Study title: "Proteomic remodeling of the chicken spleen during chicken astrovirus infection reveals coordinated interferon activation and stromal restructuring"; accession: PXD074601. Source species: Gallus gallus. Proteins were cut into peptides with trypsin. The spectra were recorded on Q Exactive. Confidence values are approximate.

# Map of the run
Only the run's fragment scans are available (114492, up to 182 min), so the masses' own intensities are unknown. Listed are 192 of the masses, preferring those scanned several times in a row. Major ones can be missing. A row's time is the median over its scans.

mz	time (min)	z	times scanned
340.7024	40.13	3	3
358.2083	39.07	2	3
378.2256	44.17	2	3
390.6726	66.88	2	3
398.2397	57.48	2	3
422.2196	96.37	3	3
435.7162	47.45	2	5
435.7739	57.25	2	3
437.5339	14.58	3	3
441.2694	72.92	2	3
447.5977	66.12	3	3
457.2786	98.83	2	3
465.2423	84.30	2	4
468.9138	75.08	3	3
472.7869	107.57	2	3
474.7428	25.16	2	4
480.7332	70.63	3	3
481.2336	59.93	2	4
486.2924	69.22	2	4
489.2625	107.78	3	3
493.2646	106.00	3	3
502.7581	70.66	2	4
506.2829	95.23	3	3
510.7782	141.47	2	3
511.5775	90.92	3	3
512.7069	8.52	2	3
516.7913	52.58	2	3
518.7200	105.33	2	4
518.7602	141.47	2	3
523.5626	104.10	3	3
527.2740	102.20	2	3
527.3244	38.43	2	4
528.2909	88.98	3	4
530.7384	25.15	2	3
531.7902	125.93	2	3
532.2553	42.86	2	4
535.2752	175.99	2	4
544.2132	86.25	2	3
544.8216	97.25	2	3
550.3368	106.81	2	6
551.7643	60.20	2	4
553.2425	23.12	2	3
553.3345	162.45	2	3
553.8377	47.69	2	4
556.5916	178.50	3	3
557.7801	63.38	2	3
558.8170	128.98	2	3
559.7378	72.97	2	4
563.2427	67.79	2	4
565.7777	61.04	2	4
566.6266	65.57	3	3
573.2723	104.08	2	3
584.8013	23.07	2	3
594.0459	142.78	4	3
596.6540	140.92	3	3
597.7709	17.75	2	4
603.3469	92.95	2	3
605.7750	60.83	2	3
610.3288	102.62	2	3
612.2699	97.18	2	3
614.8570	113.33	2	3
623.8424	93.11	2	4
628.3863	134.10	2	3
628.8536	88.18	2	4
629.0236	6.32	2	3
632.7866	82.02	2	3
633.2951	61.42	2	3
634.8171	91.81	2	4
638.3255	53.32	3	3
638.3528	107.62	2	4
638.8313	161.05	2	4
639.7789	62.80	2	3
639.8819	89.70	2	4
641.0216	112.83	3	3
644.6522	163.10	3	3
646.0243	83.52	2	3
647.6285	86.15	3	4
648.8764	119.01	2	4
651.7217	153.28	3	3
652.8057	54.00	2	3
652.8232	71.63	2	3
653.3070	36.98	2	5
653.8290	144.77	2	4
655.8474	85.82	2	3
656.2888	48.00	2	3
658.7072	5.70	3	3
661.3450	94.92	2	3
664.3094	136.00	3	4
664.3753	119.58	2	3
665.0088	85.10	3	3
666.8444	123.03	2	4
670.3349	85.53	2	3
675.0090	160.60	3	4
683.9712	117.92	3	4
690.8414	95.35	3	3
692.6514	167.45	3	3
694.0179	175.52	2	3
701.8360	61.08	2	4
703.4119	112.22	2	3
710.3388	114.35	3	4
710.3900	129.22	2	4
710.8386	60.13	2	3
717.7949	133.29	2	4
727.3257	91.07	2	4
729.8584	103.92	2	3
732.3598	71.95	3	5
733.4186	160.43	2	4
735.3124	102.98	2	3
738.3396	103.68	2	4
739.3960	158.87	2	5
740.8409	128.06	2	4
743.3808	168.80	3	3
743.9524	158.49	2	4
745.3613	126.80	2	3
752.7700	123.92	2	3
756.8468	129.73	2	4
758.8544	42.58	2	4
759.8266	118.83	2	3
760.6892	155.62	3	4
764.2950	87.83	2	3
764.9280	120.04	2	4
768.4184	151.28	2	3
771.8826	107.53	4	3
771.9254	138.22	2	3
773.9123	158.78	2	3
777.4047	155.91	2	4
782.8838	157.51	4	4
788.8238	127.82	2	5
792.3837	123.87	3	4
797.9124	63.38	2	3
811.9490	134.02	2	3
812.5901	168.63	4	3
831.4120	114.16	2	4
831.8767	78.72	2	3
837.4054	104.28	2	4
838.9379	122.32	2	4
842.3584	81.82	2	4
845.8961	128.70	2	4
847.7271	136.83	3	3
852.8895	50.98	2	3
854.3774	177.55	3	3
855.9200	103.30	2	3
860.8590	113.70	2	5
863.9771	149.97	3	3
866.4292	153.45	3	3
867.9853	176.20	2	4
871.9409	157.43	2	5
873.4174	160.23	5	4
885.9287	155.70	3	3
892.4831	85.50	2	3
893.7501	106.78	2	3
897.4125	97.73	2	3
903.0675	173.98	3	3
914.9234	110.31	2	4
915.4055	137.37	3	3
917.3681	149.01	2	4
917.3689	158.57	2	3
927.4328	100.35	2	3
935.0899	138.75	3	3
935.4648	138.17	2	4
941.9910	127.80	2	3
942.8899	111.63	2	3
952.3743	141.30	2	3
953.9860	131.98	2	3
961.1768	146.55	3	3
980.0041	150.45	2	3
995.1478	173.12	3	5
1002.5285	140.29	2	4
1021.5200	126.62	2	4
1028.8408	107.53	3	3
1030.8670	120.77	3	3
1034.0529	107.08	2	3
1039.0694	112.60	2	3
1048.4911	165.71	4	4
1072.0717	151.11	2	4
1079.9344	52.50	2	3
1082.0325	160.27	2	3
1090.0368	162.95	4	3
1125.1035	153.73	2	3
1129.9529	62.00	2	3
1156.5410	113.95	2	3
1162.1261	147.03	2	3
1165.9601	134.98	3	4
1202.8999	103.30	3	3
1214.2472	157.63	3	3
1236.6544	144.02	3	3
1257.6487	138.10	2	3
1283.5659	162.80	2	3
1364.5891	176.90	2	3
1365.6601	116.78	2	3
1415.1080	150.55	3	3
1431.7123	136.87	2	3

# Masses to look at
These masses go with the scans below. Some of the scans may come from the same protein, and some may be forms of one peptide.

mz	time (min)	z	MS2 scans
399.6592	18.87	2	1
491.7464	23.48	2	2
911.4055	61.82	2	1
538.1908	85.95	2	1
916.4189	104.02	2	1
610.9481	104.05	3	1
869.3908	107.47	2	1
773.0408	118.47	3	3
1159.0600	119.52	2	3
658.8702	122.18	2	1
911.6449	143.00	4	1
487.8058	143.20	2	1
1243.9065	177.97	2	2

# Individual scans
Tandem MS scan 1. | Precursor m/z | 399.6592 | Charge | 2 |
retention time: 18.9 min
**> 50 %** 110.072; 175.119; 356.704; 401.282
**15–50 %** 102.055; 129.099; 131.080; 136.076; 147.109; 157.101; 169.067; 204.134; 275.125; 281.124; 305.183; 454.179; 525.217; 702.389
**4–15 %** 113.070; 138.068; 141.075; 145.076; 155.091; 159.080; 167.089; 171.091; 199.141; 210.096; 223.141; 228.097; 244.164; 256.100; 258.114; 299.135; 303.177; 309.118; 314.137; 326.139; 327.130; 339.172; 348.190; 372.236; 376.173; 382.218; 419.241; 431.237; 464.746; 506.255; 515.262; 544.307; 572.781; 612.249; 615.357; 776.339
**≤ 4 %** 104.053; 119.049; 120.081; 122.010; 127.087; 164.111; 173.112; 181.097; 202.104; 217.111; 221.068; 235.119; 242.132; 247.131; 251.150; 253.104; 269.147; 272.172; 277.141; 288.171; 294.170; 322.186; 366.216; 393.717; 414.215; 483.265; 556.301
Marked peaks: 102.055: a_1 | 204.134: y_2 | 305.183: y_3 | 327.130: b_4-H2O | 454.179: y_4 | 525.217: y_5 | 612.249: y_6
Call: EGSAC(+45.99)TGK
Confidence: 99%
Runners-up: nothing close
Source protein: Alpha-amylase (amy, Q98942)

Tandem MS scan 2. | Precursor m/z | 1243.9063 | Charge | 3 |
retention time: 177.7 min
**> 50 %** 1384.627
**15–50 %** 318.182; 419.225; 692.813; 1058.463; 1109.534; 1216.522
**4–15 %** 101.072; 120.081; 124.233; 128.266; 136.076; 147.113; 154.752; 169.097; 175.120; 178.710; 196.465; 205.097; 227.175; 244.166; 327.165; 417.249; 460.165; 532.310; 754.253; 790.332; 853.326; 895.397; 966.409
Marked peaks: 101.072: Q immonium | 120.081: F immonium | 136.076: Y immonium | 147.113: y_1 | 169.097: PA internal | 205.097: b_2 | 318.182: b_3 | 327.165: PAGT internal | 417.249: b_4 | 419.225: y_4 | 532.310: y_5 | 692.813: y_13^2 | 895.397: y_8 | 1058.463: y_9 | 1216.522: y_11 | 1384.627: y_13
Call: GFIVFNNDDWYMNVDLQTGLPAGTYC(+45.99)DVISGQK with an M+3 precursor
Confidence: 85%
Runners-up: something else (confidence 15%)
Source protein: Alpha-amylase (amy, Q98942)

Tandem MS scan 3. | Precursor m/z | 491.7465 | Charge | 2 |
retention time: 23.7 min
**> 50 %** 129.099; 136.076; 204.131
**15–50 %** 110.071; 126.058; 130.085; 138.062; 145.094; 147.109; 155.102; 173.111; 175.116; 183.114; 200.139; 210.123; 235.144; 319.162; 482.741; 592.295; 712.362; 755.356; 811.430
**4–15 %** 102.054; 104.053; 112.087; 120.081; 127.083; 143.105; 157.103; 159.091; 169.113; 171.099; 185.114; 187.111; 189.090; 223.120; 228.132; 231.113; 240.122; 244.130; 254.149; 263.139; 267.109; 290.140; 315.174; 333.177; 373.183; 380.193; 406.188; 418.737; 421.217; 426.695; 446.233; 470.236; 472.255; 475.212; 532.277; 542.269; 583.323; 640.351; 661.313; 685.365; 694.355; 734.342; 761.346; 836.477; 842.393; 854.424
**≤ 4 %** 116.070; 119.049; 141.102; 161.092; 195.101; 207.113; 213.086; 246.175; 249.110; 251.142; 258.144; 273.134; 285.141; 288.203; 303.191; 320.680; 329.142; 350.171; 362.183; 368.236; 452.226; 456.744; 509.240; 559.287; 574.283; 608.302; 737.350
Marked peaks: 130.085: y_1-NH3 | 136.076: Y immonium | 187.111: y_2-NH3 | 200.139: a_2 | 204.131: y_2 | 210.123: b_2-H2O | 228.132: b_2 | 319.162: y_3 | 350.171: YVS internal | 373.183: b_3-H2O | 406.188: y_4 | 472.255: b_4-H2O | 475.212: y_5-H2O | 482.741: precursor-H2O^2 | 559.287: b_5-H2O | 574.283: y_6-H2O | 592.295: y_6 | 737.350: y_7-H2O | 755.356: y_7 | 761.346: b_7-H2O | 854.424: y_8
Call: QVYVSSDGK
Confidence: 99%
Runners-up: nothing close
Source protein: Alpha-amylase (amy, Q98942)
Another precursor seems to contribute: ATVELHEGK/2 at m/z 492.26, with 333.177: y_3 | 470.236: y_4 | 583.323: y_5 | 712.362: y_6 | 811.430: y_7

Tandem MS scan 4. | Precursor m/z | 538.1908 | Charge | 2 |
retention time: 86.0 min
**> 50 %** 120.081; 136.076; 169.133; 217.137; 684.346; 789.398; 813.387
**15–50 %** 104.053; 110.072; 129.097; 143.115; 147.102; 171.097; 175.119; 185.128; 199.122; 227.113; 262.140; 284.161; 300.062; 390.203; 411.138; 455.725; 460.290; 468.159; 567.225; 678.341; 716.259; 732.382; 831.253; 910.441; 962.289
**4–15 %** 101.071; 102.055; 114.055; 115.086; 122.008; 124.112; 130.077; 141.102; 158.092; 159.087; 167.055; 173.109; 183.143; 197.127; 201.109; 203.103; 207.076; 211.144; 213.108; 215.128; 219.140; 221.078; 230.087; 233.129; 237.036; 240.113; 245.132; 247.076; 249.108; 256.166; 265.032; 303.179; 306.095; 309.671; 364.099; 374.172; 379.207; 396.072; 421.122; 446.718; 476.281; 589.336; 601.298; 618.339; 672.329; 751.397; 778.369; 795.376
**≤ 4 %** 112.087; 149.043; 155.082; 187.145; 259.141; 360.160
Marked peaks: 104.053: M immonium | 217.137: a_2 | 245.132: b_2 | 262.140: y_2 | 360.160: b_3 | 411.138: y_3 | 468.159: y_4 | 567.225: y_5 | 831.253: y_7 | 962.289: y_8
Call: IMDC(+45.99)VGC(+45.99)DK
Confidence: 99%
Runners-up: nothing close
Source protein: Endoplasmic reticulum oxidoreductase 1 beta (ERO1B, A0A8V0Y127)
Another precursor seems to contribute: YPEFFSAGR/2 at m/z 537.26, with 175.119: y_1 | 303.179: y_3 | 684.346: y_6 | 813.387: y_7 | 910.441: y_8

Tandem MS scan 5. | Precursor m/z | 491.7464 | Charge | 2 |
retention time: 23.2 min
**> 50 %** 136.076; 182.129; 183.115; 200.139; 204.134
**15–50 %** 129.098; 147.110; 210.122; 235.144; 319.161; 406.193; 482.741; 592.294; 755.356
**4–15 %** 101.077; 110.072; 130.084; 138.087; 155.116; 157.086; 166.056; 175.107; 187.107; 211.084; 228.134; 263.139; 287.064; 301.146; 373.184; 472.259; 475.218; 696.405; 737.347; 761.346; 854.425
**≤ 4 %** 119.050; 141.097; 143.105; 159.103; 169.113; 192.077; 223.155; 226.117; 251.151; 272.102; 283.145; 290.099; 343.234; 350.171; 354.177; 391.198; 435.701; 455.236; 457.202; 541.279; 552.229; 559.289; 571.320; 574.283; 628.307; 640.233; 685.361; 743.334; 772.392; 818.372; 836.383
Same precursor as scan 3. The peaks in common include scan 3's b_2, y_2, y_3, y_4, y_6, y_7 and y_8.
Marked peaks: 130.084: y_1-NH3 | 136.076: Y immonium | 187.107: y_2-NH3 | 200.139: a_2 | 204.134: y_2 | 210.122: b_2-H2O | 228.134: b_2 | 235.144: VY-CO internal | 263.139: VY internal | 290.099: SSD internal | 319.161: y_3 | 350.171: YVS internal | 373.184: b_3-H2O | 391.198: b_3 | 406.193: y_4 | 472.259: b_4-H2O | 475.218: y_5-H2O | 482.741: precursor-H2O^2 | 559.289: b_5-H2O | 574.283: y_6-H2O | 592.294: y_6 | 737.347: y_7-H2O | 755.356: y_7 | 761.346: b_7-H2O | 818.372: b_8-H2O | 836.383: b_8 | 854.425: y_8
Call: QVYVSSDGK
Confidence: 99%
Runners-up: nothing close
Source protein: Alpha-amylase (amy, Q98942)

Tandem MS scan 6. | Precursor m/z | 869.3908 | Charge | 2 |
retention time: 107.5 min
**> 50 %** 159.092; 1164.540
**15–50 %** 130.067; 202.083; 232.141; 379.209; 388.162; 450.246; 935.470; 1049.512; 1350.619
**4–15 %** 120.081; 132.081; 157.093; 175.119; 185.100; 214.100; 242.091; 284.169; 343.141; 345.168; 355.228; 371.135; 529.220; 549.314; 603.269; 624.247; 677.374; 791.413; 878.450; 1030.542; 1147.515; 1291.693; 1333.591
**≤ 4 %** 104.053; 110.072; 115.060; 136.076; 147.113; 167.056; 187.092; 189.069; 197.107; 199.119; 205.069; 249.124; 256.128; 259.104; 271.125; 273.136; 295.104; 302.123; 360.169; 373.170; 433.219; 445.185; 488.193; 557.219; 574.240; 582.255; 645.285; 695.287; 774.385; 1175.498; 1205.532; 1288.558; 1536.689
Marked peaks: 120.081: F immonium | 159.092: W immonium | 175.119: y_1 | 202.083: b_2 | 232.141: y_2 | 259.104: NGS internal | 360.169: a_3 | 371.135: b_3-NH3 | 379.209: y_3 | 388.162: b_3 | 433.219: y_4-NH3 | 450.246: y_4 | 488.193: WWD internal | 549.314: y_5 | 557.219: b_4-NH3 | 574.240: b_4 | 677.374: y_6 | 774.385: y_7-NH3 | 791.413: y_7 | 878.450: y_8 | 935.470: y_9 | 1049.512: y_10 | 1147.515: y_11-NH3 | 1164.540: y_11 | 1333.591: y_12-NH3 | 1350.619: y_12 | 1536.689: y_13
Call: SNWWDNGSNQVAFGR
Confidence: 99%
Runners-up: nothing close
Source protein: Alpha-amylase (amy, Q98942)

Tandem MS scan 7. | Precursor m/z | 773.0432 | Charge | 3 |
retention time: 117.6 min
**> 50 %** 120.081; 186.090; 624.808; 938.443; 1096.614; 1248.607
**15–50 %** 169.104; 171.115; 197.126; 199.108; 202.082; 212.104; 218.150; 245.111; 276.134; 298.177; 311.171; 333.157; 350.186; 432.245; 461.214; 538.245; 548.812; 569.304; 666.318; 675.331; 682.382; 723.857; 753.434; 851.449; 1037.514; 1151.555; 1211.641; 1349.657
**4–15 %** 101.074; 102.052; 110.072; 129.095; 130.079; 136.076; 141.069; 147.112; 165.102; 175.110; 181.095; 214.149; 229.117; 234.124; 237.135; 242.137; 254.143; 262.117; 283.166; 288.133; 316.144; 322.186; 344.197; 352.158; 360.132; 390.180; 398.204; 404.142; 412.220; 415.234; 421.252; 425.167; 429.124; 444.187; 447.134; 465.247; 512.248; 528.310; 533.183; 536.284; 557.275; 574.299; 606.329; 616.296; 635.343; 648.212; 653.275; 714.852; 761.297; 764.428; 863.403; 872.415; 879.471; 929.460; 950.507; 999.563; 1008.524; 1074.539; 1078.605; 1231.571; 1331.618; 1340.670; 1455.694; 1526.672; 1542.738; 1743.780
Marked peaks: 110.072: H immonium | 120.081: F immonium | 147.112: y_1 | 186.090: b_2 | 218.150: y_2 | 322.186: AIH internal | 333.157: b_3 | 344.197: PFV internal | 390.180: NFQ internal | 404.142: SNSD internal | 415.234: PFVA internal | 432.245: y_4 | 444.187: b_4-NH3 | 447.134: SDED internal | 461.214: b_4 | 465.247: IHVD internal | 548.812: y_10^2 | 557.275: b_5-NH3 | 569.304: y_5 | 574.299: b_5 | 606.329: y_11^2 | 682.382: y_6 | 753.434: y_7 | 863.403: y_16-H2O^2 | 872.415: y_16^2 | 999.563: y_9 | 1078.605: y_10-H2O | 1096.614: y_10 | 1211.641: y_11 | 1340.670: y_12 | 1455.694: y_13 | 1542.738: y_14
Call: ANFQISNSDEDPFVAIHVDAK
Confidence: 99%
Runners-up: nothing close
Source protein: Alpha-amylase (amy, Q98942)
Another precursor seems to contribute: VPTPNVSVVDLTC(+45.99)R/2 at m/z 773.39, with 298.177: b_3 | 425.167: y_3 | 538.245: y_4 | 653.275: y_5 | 938.443: y_8 | 1037.514: y_9 | 1151.555: y_10 | 1248.607: y_11 | 1349.657: y_12

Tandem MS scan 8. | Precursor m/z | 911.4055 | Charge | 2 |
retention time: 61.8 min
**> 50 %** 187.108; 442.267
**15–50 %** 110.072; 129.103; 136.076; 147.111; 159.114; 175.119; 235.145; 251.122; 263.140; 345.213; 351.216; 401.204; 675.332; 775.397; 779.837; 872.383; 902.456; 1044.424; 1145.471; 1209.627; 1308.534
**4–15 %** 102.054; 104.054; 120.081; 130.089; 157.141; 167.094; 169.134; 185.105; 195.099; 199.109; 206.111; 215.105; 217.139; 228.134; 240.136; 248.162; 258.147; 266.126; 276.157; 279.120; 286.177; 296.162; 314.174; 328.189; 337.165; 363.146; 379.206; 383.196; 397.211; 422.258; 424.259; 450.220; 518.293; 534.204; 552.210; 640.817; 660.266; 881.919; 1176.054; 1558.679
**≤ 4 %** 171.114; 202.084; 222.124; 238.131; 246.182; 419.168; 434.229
Marked peaks: 102.054: E immonium | 110.072: H immonium | 129.103: y_1-H2O | 136.076: Y immonium | 147.111: y_1 | 159.114: a_2 | 187.108: b_2 | 286.177: b_3 | 314.174: VVD internal | 328.189: VDL internal | 383.196: b_4-H2O | 401.204: b_4 | 434.229: y_4 | 872.383: y_8 | 1044.424: y_10 | 1145.471: y_11 | 1308.534: y_12
Call: SVVDLYTGN(+0.98)GHEDAESK
Confidence: 85%
Runners-up: SVVDLYTGN(+0.98)GHEDASEK (confidence 10%)
The peaks leave doubt about the order of one residue pair.
Source protein: Endoplasmic reticulum oxidoreductase 1 beta (ERO1B, A0A8V0Y127)

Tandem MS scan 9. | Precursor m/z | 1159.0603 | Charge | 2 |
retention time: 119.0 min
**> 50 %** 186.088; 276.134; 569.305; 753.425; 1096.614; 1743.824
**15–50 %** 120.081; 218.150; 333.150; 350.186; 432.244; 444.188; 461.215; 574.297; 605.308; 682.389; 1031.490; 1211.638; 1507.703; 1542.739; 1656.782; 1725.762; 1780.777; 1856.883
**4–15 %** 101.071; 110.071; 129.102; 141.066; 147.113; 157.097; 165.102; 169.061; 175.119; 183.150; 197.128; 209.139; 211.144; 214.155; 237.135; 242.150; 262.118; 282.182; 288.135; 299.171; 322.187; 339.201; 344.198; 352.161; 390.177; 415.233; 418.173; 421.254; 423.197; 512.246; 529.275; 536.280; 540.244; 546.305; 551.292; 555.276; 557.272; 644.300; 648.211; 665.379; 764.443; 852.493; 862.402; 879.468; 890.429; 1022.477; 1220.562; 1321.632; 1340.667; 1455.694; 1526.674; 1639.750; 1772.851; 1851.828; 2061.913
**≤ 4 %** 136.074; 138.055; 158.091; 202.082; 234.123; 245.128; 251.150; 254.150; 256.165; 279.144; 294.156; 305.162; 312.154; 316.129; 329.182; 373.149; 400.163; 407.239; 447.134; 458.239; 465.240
Same neutral mass as scan 7, in a different charge state. The peaks in common include that scan's y_5, y_6, y_7, y_10, y_11, y_12, y_13 and y_14.
Marked peaks: 101.071: Q immonium | 110.071: H immonium | 120.081: F immonium | 129.102: y_1-H2O | 147.113: y_1 | 158.091: a_2 | 169.061: b_2-NH3 | 186.088: b_2 | 202.082: SN internal | 209.139: HV-CO internal | 214.155: QI-CO internal | 218.150: y_2 | 234.123: NF-CO internal | 237.135: HV internal | 242.150: QI internal | 245.128: PF internal | 251.150: IH internal | 262.118: NF internal | 276.134: FQ internal | 305.162: a_3 | 316.129: b_3-NH3 | 322.187: AIH internal | 329.182: QIS internal | 333.150: b_3 | 344.198: PFV internal | 352.161: HVD internal | 390.177: NFQ internal | 415.233: PFVA internal | 421.254: VAIH internal | 423.197: HVDA internal | 432.244: y_4 | 444.188: b_4-NH3 | 447.134: SDED internal | 461.215: b_4 | 546.305: a_5 | 551.292: y_5-H2O | 557.272: b_5-NH3 | 569.305: y_5 | 574.297: b_5 | 644.300: b_6-NH3 | 665.379: PFVAIH internal | 682.389: y_6 | 753.425: y_7 | 852.493: y_8 | 862.402: b_8 | 1096.614: y_10 | 1211.638: y_11 | 1340.667: y_12 | 1455.694: y_13 | 1542.739: y_14 | 1639.750: y_15-NH3 | 1656.782: y_15 | 1743.824: y_16 | 1856.883: y_17
Call: ANFQISNSDEDPFVAIHVDAK
Confidence: 99%
Runners-up: nothing close
Source protein: Alpha-amylase (amy, Q98942)

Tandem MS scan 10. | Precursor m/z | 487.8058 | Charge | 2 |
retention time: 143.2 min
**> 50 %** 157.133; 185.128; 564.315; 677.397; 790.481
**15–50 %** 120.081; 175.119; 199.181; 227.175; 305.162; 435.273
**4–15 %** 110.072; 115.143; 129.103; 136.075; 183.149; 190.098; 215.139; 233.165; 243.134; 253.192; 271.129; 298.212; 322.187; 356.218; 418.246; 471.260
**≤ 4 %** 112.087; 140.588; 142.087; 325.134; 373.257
Marked peaks: 112.087: R-NH3 immonium | 120.081: F immonium | 157.133: a_2 | 175.119: y_1 | 185.128: b_2 | 199.181: LL-CO internal | 215.139: LE-CO internal | 227.175: LL internal | 243.134: LE internal | 298.212: b_3 | 305.162: y_2-NH3 | 322.187: y_2 | 356.218: LLE internal | 418.246: y_3-NH3 | 435.273: y_3 | 564.315: y_4 | 677.397: y_5 | 790.481: y_6
Call: ALLLEIFR
Confidence: 99%
Runners-up: nothing close
Source protein: Endoplasmic reticulum oxidoreductase 1 beta (ERO1B, A0A8V0Y127)

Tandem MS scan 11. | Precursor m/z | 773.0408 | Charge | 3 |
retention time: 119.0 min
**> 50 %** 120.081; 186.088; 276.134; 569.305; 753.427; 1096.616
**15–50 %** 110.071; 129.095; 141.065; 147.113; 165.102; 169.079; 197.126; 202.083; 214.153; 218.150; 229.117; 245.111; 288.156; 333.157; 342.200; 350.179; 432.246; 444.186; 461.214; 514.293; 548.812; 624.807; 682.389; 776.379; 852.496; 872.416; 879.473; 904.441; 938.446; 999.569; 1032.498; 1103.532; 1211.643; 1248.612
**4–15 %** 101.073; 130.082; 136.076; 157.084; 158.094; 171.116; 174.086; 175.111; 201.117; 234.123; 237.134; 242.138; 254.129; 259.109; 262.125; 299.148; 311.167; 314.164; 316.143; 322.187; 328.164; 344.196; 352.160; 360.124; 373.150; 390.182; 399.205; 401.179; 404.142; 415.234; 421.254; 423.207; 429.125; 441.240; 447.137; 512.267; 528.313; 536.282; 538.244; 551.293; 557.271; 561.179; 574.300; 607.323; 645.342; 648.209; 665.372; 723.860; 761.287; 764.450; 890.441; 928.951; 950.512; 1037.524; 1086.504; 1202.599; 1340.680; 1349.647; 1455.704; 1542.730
The same neutral mass as scan 9, in a different charge state and at about the same time. The peaks in common include that scan's y_5, y_6, y_7, y_8, y_10, y_11, y_12 and y_13.
Marked peaks: 110.071: H immonium | 120.081: F immonium | 147.113: y_1 | 158.094: a_2 | 186.088: b_2 | 202.083: SN internal | 218.150: y_2 | 237.134: HV internal | 276.134: FQ internal | 322.187: AIH internal | 333.157: b_3 | 344.196: PFV internal | 352.160: HVD internal | 404.142: SNSD internal | 415.234: PFVA internal | 421.254: VAIH internal | 432.246: y_4 | 444.186: b_4-NH3 | 447.137: SDED internal | 461.214: b_4 | 548.812: y_10^2 | 551.293: y_5-H2O | 557.271: b_5-NH3 | 569.305: y_5 | 574.300: b_5 | 682.389: y_6 | 753.427: y_7 | 852.496: y_8 | 872.416: y_16^2 | 928.951: y_17^2 | 999.569: y_9 | 1096.616: y_10 | 1211.643: y_11 | 1340.680: y_12 | 1455.704: y_13
Call: ANFQISNSDEDPFVAIHVDAK
Confidence: 99%
Runners-up: nothing close
Source protein: Alpha-amylase (amy, Q98942)

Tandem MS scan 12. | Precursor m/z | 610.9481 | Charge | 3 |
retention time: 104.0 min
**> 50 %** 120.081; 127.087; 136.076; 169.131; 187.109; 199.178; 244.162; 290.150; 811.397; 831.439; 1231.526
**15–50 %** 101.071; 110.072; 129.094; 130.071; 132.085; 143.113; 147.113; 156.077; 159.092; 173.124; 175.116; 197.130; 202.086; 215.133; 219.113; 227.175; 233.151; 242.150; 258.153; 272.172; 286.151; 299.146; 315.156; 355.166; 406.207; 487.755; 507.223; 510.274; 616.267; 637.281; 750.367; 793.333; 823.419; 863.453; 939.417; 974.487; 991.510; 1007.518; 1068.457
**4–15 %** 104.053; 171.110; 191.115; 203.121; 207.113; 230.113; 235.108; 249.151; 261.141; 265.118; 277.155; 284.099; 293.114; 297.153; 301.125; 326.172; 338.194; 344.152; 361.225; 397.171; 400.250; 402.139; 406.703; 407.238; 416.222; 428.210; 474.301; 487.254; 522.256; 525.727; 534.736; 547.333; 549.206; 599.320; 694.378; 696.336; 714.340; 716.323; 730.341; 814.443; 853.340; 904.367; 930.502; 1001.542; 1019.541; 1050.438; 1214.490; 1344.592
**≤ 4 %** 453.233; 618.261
Marked peaks: 120.081: F immonium | 136.076: Y immonium | 159.092: W immonium | 175.116: y_1 | 272.172: y_2 | 286.151: b_2 | 397.171: y_6-NH3^2 | 525.727: y_8-H2O^2 | 534.736: y_8^2 | 547.333: y_4 | 616.267: y_9^2 | 696.336: y_5 | 716.323: y_11^2 | 793.333: y_6-NH3 | 939.417: y_7 | 1050.438: y_8-H2O | 1068.457: y_8 | 1214.490: y_9-NH3 | 1231.526: y_9 | 1344.592: y_10
Call: VWNSIYEENC(+45.99)FKPR
Confidence: 99%
Runners-up: nothing close
Source protein: Endoplasmic reticulum oxidoreductase 1 beta (ERO1B, A0A8V0Y127)

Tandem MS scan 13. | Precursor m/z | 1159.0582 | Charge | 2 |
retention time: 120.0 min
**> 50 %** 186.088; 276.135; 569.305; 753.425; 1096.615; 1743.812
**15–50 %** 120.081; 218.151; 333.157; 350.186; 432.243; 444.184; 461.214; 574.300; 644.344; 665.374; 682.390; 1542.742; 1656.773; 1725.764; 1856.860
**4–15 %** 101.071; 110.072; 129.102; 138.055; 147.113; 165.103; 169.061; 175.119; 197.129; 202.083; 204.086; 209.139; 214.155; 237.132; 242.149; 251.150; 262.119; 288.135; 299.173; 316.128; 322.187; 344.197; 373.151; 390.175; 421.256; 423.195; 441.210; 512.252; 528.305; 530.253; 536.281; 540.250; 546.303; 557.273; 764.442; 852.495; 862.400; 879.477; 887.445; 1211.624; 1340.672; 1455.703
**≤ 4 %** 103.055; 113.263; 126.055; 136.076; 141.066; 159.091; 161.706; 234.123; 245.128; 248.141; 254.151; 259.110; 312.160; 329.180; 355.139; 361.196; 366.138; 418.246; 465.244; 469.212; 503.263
Same neutral mass as scan 11, in a different charge state. The peaks in common include scan 11's y_5, y_6, y_7, y_8, y_10, y_11, y_12 and y_13.
Marked peaks: 101.071: Q immonium | 110.072: H immonium | 120.081: F immonium | 129.102: y_1-H2O | 147.113: y_1 | 169.061: b_2-NH3 | 186.088: b_2 | 202.083: SN internal | 214.155: QI-CO internal | 218.151: y_2 | 234.123: NF-CO internal | 242.149: QI internal | 245.128: PF internal | 248.141: FQ-CO internal | 251.150: IH internal | 262.119: NF internal | 276.135: FQ internal | 316.128: b_3-NH3 | 322.187: AIH internal | 329.180: QIS internal | 333.157: b_3 | 344.197: PFV internal | 390.175: NFQ internal | 421.256: VAIH internal | 423.195: HVDA internal | 432.243: y_4 | 444.184: b_4-NH3 | 461.214: b_4 | 465.244: IHVD internal | 503.263: NFQI internal | 546.303: a_5 | 557.273: b_5-NH3 | 569.305: y_5 | 574.300: b_5 | 665.374: y_6-NH3 | 682.390: y_6 | 753.425: y_7 | 852.495: y_8 | 862.400: b_8 | 1096.615: y_10 | 1211.624: y_11 | 1340.672: y_12 | 1455.703: y_13 | 1542.742: y_14 | 1656.773: y_15 | 1743.812: y_16
Call: ANFQISNSDEDPFVAIHVDAK
Confidence: 99%
Runners-up: nothing close
Source protein: Alpha-amylase (amy, Q98942)

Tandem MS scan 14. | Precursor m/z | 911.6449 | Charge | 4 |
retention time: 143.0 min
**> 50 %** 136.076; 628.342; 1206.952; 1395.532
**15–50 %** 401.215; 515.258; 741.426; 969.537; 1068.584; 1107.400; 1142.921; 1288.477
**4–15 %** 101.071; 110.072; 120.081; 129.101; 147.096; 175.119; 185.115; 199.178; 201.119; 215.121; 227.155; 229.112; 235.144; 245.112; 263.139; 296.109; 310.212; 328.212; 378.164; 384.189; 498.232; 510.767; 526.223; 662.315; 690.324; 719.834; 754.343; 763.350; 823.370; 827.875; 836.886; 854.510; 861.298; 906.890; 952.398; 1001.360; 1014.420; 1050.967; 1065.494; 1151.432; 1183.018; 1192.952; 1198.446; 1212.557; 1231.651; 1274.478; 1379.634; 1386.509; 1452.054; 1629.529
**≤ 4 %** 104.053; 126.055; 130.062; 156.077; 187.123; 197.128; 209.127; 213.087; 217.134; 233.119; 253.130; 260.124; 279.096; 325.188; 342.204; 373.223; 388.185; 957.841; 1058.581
Marked peaks: 101.071: Q immonium | 110.072: H immonium | 120.081: F immonium | 136.076: Y immonium | 175.119: y_1 | 213.087: PD internal | 235.144: YV-CO internal | 263.139: YV internal | 279.096: b_2 | 325.188: LNP internal | 342.204: DLL internal | 378.164: YVD internal | 384.189: y_3-NH3 | 401.215: y_3 | 498.232: y_4-NH3 | 515.258: y_4 | 628.342: y_5 | 741.426: y_6 | 854.510: y_7 | 861.298: b_7 | 957.841: b_15^2 | 969.537: y_8 | 1001.360: b_16^2 | 1068.584: y_9 | 1107.400: b_18^2 | 1142.921: b_19^2 | 1198.446: b_20-NH3^2 | 1206.952: b_20^2 | 1231.651: y_10 | 1288.477: b_21^2 | 1386.509: b_23-H2O^2 | 1395.532: b_23^2 | 1452.054: b_24^2 | 1629.529: b_13
Call: YDDSQDHFC(+45.99)ELDDERSPDAQYVDLLLNPER
Confidence: 99%
Runners-up: nothing close
Source protein: Endoplasmic reticulum oxidoreductase 1 beta (ERO1B, A0A8V0Y127)

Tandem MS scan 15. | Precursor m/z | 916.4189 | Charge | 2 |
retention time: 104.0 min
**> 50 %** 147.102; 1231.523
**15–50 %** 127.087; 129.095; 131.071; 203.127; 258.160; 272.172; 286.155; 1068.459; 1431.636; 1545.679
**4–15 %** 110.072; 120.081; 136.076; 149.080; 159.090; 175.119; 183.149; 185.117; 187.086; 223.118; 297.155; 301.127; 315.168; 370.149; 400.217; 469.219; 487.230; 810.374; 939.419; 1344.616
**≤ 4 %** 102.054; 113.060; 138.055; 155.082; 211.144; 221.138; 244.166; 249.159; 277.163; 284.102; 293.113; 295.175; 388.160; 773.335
Marked peaks: 102.054: E immonium | 120.081: F immonium | 136.076: Y immonium | 159.090: W immonium | 175.119: y_1 | 258.160: a_2 | 272.172: y_2 | 286.155: b_2 | 293.113: YE internal | 297.155: NSI-H2O internal | 301.127: WN internal | 315.168: NSI internal | 370.149: WNS-H2O internal | 388.160: WNS internal | 469.219: b_4-H2O | 487.230: b_4 | 810.374: y_6 | 939.419: y_7 | 1068.459: y_8 | 1231.523: y_9 | 1344.616: y_10 | 1431.636: y_11 | 1545.679: y_12
Call: VWNSIYEENC(+45.99)FKPR with an M+1 precursor
Confidence: 99%
Runners-up: nothing close
Source protein: Endoplasmic reticulum oxidoreductase 1 beta (ERO1B, A0A8V0Y127)

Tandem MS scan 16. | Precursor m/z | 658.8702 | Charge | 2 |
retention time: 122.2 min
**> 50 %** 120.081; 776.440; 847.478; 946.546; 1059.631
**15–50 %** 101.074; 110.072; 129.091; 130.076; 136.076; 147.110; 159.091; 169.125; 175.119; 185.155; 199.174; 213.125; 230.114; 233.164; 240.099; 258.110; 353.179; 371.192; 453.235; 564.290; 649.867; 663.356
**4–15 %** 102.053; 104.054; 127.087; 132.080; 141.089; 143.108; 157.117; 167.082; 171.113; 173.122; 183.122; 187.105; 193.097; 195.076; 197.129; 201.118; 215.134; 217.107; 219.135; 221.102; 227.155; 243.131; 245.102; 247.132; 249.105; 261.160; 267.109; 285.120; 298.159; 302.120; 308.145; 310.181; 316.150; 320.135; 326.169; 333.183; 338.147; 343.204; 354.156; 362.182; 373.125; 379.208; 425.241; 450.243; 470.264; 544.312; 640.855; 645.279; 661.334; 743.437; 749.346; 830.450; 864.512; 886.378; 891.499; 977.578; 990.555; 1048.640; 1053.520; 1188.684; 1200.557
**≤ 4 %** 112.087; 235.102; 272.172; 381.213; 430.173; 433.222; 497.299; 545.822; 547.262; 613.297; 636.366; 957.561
Marked peaks: 112.087: R-NH3 immonium | 120.081: F immonium | 171.113: VA internal | 175.119: y_1 | 230.114: a_2 | 240.099: b_2-H2O | 258.110: b_2 | 353.179: b_3-H2O | 362.182: y_3-NH3 | 371.192: b_3 | 379.208: y_3 | 433.222: y_4-NH3 | 450.243: y_4 | 453.235: b_4-NH3 | 470.264: b_4 | 547.262: y_5-NH3 | 564.290: y_5 | 636.366: b_6-H2O | 649.867: precursor-H2O^2 | 663.356: y_6 | 776.440: y_7 | 830.450: y_8-NH3 | 847.478: y_8 | 946.546: y_9 | 1059.631: y_10 | 1188.684: y_11
Call: QEIVALVNAFGR
Confidence: 99%
Runners-up: nothing close
Source protein: Endoplasmic reticulum oxidoreductase 1 beta (ERO1B, A0A8V0Y127)

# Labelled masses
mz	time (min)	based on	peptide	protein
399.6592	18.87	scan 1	EGSAC(+45.99)TGK	amy
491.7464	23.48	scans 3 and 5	QVYVSSDGK	amy
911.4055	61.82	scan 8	SVVDLYTGN(+0.98)GHEDAESK	ERO1B
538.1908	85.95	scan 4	IMDC(+45.99)VGC(+45.99)DK	ERO1B
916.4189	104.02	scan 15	VWNSIYEENC(+45.99)FKPR with an M+1 precursor	ERO1B
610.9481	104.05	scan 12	VWNSIYEENC(+45.99)FKPR	ERO1B
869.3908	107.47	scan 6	SNWWDNGSNQVAFGR	amy
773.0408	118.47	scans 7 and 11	ANFQISNSDEDPFVAIHVDAK	amy
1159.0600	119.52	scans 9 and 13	ANFQISNSDEDPFVAIHVDAK	amy
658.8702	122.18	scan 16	QEIVALVNAFGR	ERO1B
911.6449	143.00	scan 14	YDDSQDHFC(+45.99)ELDDERSPDAQYVDLLLNPER	ERO1B
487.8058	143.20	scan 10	ALLLEIFR	ERO1B
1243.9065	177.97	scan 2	GFIVFNNDDWYMNVDLQTGLPAGTYC(+45.99)DVISGQK with an M+3 precursor	amy

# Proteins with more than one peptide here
- Scans 1, 2, 3, 5, 6, 7, 9, 11 and 13: 5 peptides of Alpha-amylase (amy, Q98942). These scans cover residues 423-437 and 441-511 of its 512 residues.
- Scans 4, 8, 10, 12, 14, 15 and 16: 6 peptides of Endoplasmic reticulum oxidoreductase 1 beta (ERO1B, A0A8V0Y127). These scans cover residues 157-186, 198-211, 324-348, 387-395 and 437-448 of its 467 residues.